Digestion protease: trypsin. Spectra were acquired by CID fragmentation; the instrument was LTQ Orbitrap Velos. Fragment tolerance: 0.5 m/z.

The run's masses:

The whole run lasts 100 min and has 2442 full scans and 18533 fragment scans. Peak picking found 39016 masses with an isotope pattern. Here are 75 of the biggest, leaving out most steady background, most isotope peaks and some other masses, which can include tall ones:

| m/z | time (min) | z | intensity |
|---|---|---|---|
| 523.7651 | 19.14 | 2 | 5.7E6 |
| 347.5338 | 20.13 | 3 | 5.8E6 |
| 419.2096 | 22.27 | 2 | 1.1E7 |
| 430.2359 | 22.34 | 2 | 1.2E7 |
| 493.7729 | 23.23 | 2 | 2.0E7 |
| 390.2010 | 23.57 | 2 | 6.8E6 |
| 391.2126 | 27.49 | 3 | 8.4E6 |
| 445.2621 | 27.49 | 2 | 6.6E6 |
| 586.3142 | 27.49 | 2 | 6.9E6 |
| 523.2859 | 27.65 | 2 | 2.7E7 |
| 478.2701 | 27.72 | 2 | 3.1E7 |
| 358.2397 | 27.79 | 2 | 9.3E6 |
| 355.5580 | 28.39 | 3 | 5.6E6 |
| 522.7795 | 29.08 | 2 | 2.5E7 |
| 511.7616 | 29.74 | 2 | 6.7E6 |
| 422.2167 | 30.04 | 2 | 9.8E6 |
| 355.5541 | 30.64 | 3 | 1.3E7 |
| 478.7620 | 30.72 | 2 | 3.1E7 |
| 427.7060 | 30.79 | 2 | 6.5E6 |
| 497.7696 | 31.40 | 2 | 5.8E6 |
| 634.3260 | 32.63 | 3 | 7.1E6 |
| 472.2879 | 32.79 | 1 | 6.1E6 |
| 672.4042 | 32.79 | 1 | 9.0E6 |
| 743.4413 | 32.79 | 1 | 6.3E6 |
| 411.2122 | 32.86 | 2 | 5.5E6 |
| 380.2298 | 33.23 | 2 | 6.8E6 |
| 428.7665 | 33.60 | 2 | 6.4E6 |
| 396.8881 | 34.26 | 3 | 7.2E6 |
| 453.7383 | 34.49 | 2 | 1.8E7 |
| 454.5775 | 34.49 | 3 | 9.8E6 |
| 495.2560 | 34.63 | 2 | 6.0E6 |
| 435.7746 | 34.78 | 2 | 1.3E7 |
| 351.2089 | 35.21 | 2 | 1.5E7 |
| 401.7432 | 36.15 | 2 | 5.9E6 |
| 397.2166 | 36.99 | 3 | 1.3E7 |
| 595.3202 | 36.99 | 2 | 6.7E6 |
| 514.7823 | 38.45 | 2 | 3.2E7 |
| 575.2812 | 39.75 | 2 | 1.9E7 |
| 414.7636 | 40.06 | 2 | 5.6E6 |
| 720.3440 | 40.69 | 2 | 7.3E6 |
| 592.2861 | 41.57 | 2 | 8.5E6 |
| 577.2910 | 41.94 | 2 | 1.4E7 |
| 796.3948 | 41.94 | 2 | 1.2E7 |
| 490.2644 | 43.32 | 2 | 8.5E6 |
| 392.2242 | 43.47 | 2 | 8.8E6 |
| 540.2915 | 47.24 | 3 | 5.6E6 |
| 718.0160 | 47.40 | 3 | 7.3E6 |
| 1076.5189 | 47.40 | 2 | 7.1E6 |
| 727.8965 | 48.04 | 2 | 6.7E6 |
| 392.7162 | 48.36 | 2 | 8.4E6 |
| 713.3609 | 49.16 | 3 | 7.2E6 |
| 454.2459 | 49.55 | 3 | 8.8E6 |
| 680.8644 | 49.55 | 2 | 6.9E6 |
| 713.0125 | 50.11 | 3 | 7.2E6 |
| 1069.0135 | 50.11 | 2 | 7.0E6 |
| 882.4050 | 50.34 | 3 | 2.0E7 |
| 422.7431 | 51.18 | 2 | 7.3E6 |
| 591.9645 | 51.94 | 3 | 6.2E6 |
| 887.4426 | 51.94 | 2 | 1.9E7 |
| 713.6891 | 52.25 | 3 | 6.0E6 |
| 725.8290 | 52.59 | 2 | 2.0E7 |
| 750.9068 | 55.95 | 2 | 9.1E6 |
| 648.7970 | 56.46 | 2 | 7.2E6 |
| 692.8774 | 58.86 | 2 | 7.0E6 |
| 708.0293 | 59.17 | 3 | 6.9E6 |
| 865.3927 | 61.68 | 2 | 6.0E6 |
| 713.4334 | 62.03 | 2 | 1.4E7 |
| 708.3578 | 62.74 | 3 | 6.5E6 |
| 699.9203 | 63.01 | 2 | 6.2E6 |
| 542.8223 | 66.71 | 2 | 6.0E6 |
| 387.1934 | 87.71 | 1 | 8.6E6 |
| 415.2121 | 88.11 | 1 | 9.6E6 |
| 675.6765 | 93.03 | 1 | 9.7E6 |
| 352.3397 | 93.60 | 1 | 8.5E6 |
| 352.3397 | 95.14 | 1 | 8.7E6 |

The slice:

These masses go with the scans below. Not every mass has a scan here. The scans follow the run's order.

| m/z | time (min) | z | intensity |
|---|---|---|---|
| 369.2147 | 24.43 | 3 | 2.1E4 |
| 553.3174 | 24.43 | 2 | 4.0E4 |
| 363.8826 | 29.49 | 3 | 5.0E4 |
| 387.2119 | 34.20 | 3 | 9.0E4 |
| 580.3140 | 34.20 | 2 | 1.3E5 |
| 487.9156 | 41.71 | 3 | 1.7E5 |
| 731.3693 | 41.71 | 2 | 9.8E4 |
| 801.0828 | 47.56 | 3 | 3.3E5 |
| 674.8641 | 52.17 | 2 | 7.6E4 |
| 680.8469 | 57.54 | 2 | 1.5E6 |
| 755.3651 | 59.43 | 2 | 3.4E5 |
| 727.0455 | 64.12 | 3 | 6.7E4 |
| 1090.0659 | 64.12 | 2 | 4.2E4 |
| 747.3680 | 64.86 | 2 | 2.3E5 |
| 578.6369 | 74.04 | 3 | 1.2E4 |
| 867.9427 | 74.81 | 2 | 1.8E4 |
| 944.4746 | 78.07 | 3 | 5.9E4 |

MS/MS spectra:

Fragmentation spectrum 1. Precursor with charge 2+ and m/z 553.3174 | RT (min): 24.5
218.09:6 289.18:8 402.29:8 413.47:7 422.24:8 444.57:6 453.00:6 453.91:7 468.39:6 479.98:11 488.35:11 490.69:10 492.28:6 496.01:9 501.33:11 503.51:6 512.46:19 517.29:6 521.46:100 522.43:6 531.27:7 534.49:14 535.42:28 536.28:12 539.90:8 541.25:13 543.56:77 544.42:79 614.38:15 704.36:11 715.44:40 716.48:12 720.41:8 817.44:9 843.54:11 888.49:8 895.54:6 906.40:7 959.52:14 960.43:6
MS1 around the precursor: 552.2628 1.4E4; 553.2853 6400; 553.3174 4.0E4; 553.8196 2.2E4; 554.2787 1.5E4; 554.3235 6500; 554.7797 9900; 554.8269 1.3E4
Interpreted peaks: [(218.09, "y2"), (289.18, "y3"), (402.29, "y4"), (501.33, "y5"), (614.38, "y6"), (715.44, "y7"), (843.54, "y8"), (422.24, "y8 2+"), (479.98, "y9 2+"), (492.28, "b4"), (704.36, "b6"), (817.44, "b7"), (888.49, "b8"), (959.52, "b9"), (413.47, "y8-H2O 2+"), (544.42, "p-H2O 2+"), (716.48, "y7 iso1"), (960.43, "b9 iso1")]
Peptide matches:
1. M[Oxidation]DKTIVIAAK	very high

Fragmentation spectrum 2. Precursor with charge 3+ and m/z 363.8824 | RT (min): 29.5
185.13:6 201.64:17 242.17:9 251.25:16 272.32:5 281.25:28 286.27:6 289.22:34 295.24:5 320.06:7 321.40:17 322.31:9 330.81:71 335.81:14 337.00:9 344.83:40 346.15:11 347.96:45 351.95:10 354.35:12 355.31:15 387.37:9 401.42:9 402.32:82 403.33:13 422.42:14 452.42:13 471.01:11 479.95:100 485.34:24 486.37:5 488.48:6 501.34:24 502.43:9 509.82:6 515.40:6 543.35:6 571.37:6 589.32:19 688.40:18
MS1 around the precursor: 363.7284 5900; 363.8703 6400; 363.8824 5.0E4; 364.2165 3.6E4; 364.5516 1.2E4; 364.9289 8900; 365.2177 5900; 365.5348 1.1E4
Compared with scan 1, the neutral mass is about 15.99 Da lighter. Recurring here: scan 1's y3, y4, y5, y8 2+ and y9 2+. Shifted by that mass: scan 1's b6 to 688.40.
Interpreted peaks: [(289.22, "y3"), (402.32, "y4"), (201.64, "y4 2+"), (501.34, "y5"), (251.25, "y5 2+"), (422.42, "y8 2+"), (479.95, "y9 2+"), (589.32, "b5"), (295.24, "b5 2+"), (688.40, "b6"), (344.83, "b6 2+"), (401.42, "b7 2+"), (471.01, "y9-H2O 2+"), (571.37, "b5-H2O"), (286.27, "b5-H2O 2+"), (335.81, "b6-H2O 2+"), (403.33, "y4 iso1"), (502.43, "y5 iso1")]
Peptide matches:
1. MDKTIVIAAK	very high

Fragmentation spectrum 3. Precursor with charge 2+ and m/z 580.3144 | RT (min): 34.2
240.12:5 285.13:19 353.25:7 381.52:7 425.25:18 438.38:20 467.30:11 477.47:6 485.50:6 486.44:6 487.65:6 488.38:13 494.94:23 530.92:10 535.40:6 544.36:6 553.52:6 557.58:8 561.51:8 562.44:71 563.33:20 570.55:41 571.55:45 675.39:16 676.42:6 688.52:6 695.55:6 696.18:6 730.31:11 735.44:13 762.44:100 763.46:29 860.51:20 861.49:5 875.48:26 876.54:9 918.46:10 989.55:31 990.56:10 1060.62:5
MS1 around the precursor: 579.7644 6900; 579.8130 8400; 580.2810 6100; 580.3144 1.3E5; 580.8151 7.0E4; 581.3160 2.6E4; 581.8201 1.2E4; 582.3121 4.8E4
Interpreted peaks: [(425.25, "y3"), (562.44, "y4"), (675.39, "y5"), (762.44, "y6"), (875.48, "y7"), (438.38, "y7 2+"), (494.94, "y8 2+"), (285.13, "b3"), (485.50, "b5"), (735.44, "b7"), (544.36, "y4-H2O"), (467.30, "b5-H2O"), (571.55, "p-H2O 2+"), (563.33, "y4 iso1"), (676.42, "y5 iso1"), (763.46, "y6 iso1"), (876.54, "y7 iso1")]
Peptide matches:
1. GNLISIHSYR	very high

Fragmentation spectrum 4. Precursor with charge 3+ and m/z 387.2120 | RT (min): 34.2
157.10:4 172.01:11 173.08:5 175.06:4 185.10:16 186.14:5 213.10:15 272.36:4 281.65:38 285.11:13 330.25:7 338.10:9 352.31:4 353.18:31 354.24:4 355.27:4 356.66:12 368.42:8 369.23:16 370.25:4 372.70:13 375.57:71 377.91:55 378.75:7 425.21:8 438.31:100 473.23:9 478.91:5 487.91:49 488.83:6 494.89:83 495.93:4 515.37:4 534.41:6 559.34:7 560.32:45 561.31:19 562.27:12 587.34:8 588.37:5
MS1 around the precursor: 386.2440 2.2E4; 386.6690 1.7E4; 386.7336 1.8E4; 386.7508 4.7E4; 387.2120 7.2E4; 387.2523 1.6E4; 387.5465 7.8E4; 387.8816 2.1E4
Same neutral mass as scan 3, in a different charge state and at about the same time. Shared peaks include scan 3's b3, y3, y4, y7 2+ and y8 2+.
Interpreted peaks: [(175.06, "y1"), (338.10, "y2"), (425.21, "y3"), (213.10, "y3 2+"), (562.27, "y4"), (281.65, "y4 2+"), (438.31, "y7 2+"), (494.89, "y8 2+"), (172.01, "b2"), (285.11, "b3"), (157.10, "y1-H2O"), (372.70, "y6-H2O 2+"), (368.42, "b7 2+ or y9 3+")]
Peptide matches:
1. GNLISIHSYR	very high

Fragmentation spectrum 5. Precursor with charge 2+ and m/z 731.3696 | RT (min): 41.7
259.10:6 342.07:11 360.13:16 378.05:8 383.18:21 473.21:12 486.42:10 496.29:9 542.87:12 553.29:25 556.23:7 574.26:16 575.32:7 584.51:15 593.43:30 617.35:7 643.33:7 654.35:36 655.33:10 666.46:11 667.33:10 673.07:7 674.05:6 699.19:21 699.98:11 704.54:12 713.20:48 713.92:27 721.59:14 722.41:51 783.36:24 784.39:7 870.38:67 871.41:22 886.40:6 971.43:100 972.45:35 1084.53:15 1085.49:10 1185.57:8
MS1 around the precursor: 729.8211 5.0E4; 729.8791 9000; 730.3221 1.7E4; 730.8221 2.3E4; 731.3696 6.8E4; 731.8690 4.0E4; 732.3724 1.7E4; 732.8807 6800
Interpreted peaks: [(383.18, "y3"), (496.29, "y4"), (553.29, "y5"), (654.35, "y6"), (783.36, "y7"), (870.38, "y8"), (971.43, "y9"), (486.42, "y9 2+"), (1084.53, "y10"), (542.87, "y10 2+"), (1185.57, "y11"), (593.43, "y11 2+"), (378.05, "b3"), (584.51, "y11-H2O 2+"), (259.10, "b2-H2O"), (360.13, "b3-H2O"), (473.21, "b4-H2O"), (574.26, "b5-H2O"), (722.41, "p-H2O 2+"), (575.32, "b5-H2O iso1"), (655.33, "y6 iso1"), (784.39, "y7 iso1"), (871.41, "y8 iso1"), (972.45, "y9 iso1"), (1085.49, "y10 iso1")]
Peptide matches:
1. EFTITSETGIHAR	very high

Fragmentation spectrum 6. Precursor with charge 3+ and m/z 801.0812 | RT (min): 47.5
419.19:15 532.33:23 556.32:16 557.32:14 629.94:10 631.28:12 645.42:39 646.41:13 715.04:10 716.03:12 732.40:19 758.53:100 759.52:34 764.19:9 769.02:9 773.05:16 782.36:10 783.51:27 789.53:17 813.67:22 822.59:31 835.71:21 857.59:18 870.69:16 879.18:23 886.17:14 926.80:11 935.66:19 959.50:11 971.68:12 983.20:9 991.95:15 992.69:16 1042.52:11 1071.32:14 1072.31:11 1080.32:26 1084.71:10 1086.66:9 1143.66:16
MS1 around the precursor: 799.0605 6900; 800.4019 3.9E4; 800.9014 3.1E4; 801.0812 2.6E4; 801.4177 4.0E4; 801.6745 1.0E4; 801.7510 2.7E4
Interpreted peaks: [(419.19, "y4"), (532.33, "y5"), (645.42, "y6"), (758.53, "y7"), (857.59, "y8"), (971.68, "y9"), (1086.66, "y10"), (1143.66, "y11"), (835.71, "y16 2+"), (886.17, "y17 2+"), (1080.32, "y20 2+"), (631.28, "b5"), (732.40, "b6"), (1042.52, "b9"), (629.94, "b11 2+"), (716.03, "b13 2+"), (773.05, "b14 2+"), (822.59, "b15 2+"), (879.18, "b16 2+"), (935.66, "b17 2+"), (991.95, "b18 2+"), (1084.71, "b20 2+"), (983.20, "b18-H2O 2+"), (646.41, "y6 iso1"), (759.52, "y7 iso1")]
Peptide matches:
1. NKPQYTPNVDTGDNVIIINASK	very high

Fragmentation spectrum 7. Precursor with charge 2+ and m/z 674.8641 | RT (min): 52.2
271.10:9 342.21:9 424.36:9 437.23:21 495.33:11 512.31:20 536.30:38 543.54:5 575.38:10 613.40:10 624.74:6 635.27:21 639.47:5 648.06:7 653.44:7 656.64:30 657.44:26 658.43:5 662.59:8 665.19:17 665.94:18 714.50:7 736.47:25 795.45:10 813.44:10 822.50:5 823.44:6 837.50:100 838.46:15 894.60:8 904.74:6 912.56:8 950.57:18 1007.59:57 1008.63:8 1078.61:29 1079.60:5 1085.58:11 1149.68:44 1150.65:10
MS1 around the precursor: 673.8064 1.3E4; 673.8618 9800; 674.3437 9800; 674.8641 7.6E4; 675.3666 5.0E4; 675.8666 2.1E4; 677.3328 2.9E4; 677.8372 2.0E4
Interpreted peaks: [(437.23, "y3"), (536.30, "y4"), (635.27, "y5"), (950.57, "y8"), (1007.59, "y9"), (1078.61, "y10"), (1149.68, "y11"), (575.38, "y11 2+"), (639.47, "y12 2+"), (271.10, "b3"), (342.21, "b4"), (714.50, "b8"), (813.44, "b9"), (912.56, "b10"), (495.33, "y9-H2O 2+"), (795.45, "b9-H2O"), (894.60, "b10-H2O"), (665.94, "p-H2O 2+"), (1008.63, "y9 iso1"), (1079.60, "y10 iso1"), (1150.65, "y11 iso1")]
Peptide matches:
1. AKAAGVESVVFDR	very high

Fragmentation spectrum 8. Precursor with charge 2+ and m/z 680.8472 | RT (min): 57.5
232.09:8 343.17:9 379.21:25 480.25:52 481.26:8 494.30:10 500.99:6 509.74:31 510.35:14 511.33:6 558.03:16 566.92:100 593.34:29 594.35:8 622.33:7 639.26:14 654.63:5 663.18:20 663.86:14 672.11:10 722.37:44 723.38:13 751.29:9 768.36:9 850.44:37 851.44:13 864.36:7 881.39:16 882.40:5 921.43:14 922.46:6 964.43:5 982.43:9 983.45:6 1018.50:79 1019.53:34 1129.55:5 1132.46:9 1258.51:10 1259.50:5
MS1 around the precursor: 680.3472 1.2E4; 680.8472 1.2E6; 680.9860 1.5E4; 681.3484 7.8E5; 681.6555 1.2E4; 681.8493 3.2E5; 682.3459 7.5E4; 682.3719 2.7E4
Interpreted peaks: nothing assigned
Peptide matches: not identified

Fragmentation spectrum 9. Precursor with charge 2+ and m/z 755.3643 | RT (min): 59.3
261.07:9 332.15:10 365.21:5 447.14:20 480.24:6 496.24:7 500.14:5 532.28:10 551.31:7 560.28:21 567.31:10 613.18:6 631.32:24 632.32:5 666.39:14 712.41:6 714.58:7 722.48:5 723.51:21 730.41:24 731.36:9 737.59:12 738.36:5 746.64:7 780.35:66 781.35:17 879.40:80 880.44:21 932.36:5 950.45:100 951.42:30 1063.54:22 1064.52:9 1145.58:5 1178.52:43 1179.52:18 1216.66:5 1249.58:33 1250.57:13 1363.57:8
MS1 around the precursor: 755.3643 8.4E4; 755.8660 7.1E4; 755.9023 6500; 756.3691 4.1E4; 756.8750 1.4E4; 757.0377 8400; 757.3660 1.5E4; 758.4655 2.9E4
Interpreted peaks: [(365.21, "y3"), (480.24, "y4"), (551.31, "y5"), (666.39, "y6"), (780.35, "y7"), (879.40, "y8"), (950.45, "y9"), (1063.54, "y10"), (1178.52, "y11"), (1249.58, "y12"), (261.07, "b2"), (332.15, "b3"), (447.14, "b4"), (560.28, "b5"), (631.32, "b6"), (730.41, "b7"), (1145.58, "b11"), (1216.66, "b12"), (1363.57, "b13"), (932.36, "y9-H2O"), (613.18, "b6-H2O"), (712.41, "b7-H2O"), (532.28, "a5 or y10 2+"), (632.32, "b6 iso1"), (731.36, "b7 iso1"), (781.35, "y7 iso1"), (880.44, "y8 iso1"), (951.42, "y9 iso1"), (1064.52, "y10 iso1"), (1179.52, "y11 iso1"), (1250.57, "y12 iso1")]
Peptide matches:
1. M[Oxidation]LADLAVNDADAFK	very high

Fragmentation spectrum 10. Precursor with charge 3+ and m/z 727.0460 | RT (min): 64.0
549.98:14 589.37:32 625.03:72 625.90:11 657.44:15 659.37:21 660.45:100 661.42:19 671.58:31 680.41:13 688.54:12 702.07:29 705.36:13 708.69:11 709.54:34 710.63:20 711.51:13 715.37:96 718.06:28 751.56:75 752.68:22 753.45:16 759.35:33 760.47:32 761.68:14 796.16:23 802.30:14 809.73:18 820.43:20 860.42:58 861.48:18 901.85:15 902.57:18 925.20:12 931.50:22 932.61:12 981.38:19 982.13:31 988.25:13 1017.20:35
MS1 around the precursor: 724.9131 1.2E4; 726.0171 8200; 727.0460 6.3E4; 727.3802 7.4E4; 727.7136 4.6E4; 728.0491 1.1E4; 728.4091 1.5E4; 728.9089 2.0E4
Interpreted peaks: [(589.37, "y5"), (759.35, "y7"), (931.50, "y9"), (680.41, "y14 2+"), (657.44, "b7"), (820.43, "b8"), (625.03, "b13 2+"), (796.16, "b17 2+"), (925.20, "b19 2+"), (1017.20, "b21 2+"), (702.07, "b15-H2O 2+"), (751.56, "b16-H2O 2+"), (660.45, "y6 or b14 2+"), (860.42, "y8 or b18 2+"), (932.61, "y9 iso1")]
Peptide matches:
1. VSATGQLYGSVNAATVAEELAK	high

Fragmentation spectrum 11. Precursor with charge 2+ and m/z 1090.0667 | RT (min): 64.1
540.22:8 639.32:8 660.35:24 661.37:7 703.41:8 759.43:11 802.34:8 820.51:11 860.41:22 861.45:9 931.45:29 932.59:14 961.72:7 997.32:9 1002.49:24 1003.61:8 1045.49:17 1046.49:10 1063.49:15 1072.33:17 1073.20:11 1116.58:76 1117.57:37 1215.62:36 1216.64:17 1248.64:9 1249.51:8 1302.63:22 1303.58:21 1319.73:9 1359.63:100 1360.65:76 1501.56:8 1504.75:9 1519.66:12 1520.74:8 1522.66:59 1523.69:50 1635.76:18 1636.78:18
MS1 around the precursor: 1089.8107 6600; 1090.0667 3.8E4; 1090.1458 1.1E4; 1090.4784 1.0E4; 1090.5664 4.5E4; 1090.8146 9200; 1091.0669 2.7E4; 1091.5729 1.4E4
The same neutral mass as scan 10, in a different charge state and at about the same time. Shared peaks include scan 10's b8, y7 and y9.
Interpreted peaks: [(660.35, "y6"), (759.43, "y7"), (860.41, "y8"), (931.45, "y9"), (1002.49, "y10"), (1116.58, "y11"), (1215.62, "y12"), (1302.63, "y13"), (1359.63, "y14"), (1522.66, "y15"), (1635.76, "y16"), (961.72, "y19 2+"), (820.51, "b8"), (1063.49, "b11"), (1248.64, "b13"), (1319.73, "b14"), (1519.66, "b16"), (1504.75, "y15-H2O"), (639.32, "b7-H2O"), (802.34, "b8-H2O"), (1045.49, "b11-H2O"), (661.37, "y6 iso1"), (861.45, "y8 iso1"), (932.59, "y9 iso1"), (1003.61, "y10 iso1"), (1117.57, "y11 iso1"), (1216.64, "y12 iso1"), (1249.51, "b13 iso1"), (1303.58, "y13 iso1"), (1360.65, "y14 iso1"), (1520.74, "b16 iso1"), (1523.69, "y15 iso1"), (1636.78, "y16 iso1")]
Peptide matches:
1. VSATGQLYGSVNAATVAEELAK	very high

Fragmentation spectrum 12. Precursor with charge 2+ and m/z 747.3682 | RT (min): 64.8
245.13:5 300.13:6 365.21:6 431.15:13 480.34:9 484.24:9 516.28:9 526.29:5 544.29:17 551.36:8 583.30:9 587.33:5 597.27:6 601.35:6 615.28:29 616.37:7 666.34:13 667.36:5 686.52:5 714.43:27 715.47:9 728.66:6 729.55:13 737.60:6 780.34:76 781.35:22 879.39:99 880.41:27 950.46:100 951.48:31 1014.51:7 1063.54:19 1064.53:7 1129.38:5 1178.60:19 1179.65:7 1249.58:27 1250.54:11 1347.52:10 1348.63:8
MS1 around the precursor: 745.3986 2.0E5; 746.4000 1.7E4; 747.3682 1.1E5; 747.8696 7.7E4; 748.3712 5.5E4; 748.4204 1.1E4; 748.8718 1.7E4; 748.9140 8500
Against scan 9, the neutral mass is about 15.99 Da lighter. The peaks in common include scan 9's y5, y6, y7, y8, y9, y10, y11 and y12. Moved by the same mass: that scan's b2 to 245.13, b4 to 431.15, b5 to 544.29, b6 to 615.28, b7 to 714.43.
Interpreted peaks: [(365.21, "y3"), (480.34, "y4"), (551.36, "y5"), (666.34, "y6"), (780.34, "y7"), (879.39, "y8"), (950.46, "y9"), (1063.54, "y10"), (1178.60, "y11"), (1249.58, "y12"), (245.13, "b2"), (431.15, "b4"), (544.29, "b5"), (615.28, "b6"), (714.43, "b7"), (1014.51, "b10"), (1129.38, "b11"), (1347.52, "b13"), (526.29, "b5-H2O"), (597.27, "b6-H2O"), (516.28, "a5"), (587.33, "a6"), (686.52, "a7"), (616.37, "b6 iso1"), (667.36, "y6 iso1"), (715.47, "b7 iso1"), (781.35, "y7 iso1"), (880.41, "y8 iso1"), (951.48, "y9 iso1"), (1064.53, "y10 iso1"), (1179.65, "y11 iso1"), (1250.54, "y12 iso1"), (1348.63, "b13 iso1")]
Peptide matches:
1. MLADLAVNDADAFK	very high

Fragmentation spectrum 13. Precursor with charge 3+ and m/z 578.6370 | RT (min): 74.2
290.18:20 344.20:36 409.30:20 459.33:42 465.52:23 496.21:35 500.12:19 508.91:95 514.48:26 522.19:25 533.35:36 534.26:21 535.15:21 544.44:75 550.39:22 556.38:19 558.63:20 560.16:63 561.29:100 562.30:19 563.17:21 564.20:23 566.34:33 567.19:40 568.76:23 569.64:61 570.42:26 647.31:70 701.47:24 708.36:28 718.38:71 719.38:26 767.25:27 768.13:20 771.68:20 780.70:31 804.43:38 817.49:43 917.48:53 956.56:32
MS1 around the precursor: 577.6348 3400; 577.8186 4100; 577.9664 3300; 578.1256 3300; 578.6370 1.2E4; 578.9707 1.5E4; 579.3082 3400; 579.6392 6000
Interpreted peaks: [(533.35, "y5"), (647.31, "y6"), (718.38, "y7"), (817.49, "y8"), (409.30, "y8 2+"), (522.19, "y10 2+"), (767.25, "y14 2+"), (804.43, "b7"), (917.48, "b8"), (459.33, "b8 2+"), (508.91, "b9 2+"), (544.44, "b10 2+"), (719.38, "y7 iso1")]
Peptide matches:
1. VTFDEVILVANGDDVK	high

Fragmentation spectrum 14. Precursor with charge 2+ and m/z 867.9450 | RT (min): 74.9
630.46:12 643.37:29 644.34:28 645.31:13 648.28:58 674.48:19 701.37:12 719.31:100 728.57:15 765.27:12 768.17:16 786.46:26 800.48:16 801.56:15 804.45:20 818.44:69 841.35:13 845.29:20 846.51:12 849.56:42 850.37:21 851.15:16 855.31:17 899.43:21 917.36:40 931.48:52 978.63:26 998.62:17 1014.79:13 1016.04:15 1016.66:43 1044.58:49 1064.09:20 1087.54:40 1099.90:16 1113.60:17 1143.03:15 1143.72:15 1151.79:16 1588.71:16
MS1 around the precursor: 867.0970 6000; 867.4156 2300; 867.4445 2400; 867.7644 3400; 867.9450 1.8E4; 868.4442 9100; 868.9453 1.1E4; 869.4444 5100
Interpreted peaks: [(648.28, "y6"), (719.31, "y7"), (818.44, "y8"), (931.48, "y9"), (1044.58, "y10"), (1143.72, "y11"), (768.17, "y14 2+"), (804.45, "b7"), (917.36, "b8"), (1016.66, "b9"), (1087.54, "b10"), (1588.71, "b15"), (701.37, "y7-H2O"), (800.48, "y8-H2O"), (786.46, "b7-H2O"), (899.43, "b8-H2O"), (998.62, "b9-H2O")]
Peptide matches:
1. VTFDEVILVAN[Deamidated]GDDVK	moderate

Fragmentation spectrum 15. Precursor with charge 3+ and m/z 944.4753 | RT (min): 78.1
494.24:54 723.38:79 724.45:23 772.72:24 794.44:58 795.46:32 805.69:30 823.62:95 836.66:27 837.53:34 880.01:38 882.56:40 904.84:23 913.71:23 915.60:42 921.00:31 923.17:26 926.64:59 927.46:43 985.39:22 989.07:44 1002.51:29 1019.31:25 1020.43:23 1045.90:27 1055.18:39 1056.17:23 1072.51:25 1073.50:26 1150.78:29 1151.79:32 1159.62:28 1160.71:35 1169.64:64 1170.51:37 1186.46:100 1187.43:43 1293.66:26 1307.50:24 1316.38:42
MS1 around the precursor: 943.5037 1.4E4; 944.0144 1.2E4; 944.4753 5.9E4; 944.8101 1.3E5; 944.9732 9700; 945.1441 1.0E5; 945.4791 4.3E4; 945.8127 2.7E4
Interpreted peaks: [(494.24, "y4"), (723.38, "y6"), (794.44, "y7"), (1072.51, "y9"), (1186.46, "y10"), (772.72, "y13 2+"), (880.01, "y15 2+"), (915.60, "y16 2+"), (989.07, "y17 2+"), (1159.62, "y20 2+"), (1316.38, "y23 2+"), (1002.51, "b9"), (1073.50, "b10"), (1019.31, "b18 2+"), (1055.18, "b19 2+"), (1169.64, "b21 2+"), (1160.71, "b21-H2O 2+"), (823.62, "b15 2+ or y14 2+"), (1045.90, "y18 2+ or b19-H2O 2+"), (724.45, "y6 iso1"), (795.46, "y7 iso1"), (1187.43, "y10 iso1")]
Peptide matches:
1. VTSLINNLFALTTQENDYATQSM[Oxidation]LK	very high

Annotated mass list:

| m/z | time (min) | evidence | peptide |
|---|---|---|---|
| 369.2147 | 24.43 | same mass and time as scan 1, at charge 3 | M[Oxidation]DKTIVIAAK |
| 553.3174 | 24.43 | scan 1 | M[Oxidation]DKTIVIAAK |
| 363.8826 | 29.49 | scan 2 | MDKTIVIAAK |
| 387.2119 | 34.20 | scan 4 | GNLISIHSYR |
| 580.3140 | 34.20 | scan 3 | GNLISIHSYR |
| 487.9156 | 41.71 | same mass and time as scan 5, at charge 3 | EFTITSETGIHAR |
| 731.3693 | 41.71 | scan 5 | EFTITSETGIHAR |
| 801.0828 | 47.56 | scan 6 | NKPQYTPNVDTGDNVIIINASK |
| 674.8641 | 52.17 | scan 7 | AKAAGVESVVFDR |
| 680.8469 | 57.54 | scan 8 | unassigned |
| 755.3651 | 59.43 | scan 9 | M[Oxidation]LADLAVNDADAFK |
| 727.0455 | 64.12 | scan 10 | VSATGQLYGSVNAATVAEELAK |
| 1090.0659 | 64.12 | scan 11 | VSATGQLYGSVNAATVAEELAK |
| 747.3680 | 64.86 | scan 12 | MLADLAVNDADAFK |
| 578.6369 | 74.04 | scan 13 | VTFDEVILVANGDDVK |
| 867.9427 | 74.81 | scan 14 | VTFDEVILVAN[Deamidated]GDDVK (uncertain) |
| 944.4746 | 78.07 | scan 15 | VTSLINNLFALTTQENDYATQSM[Oxidation]LK |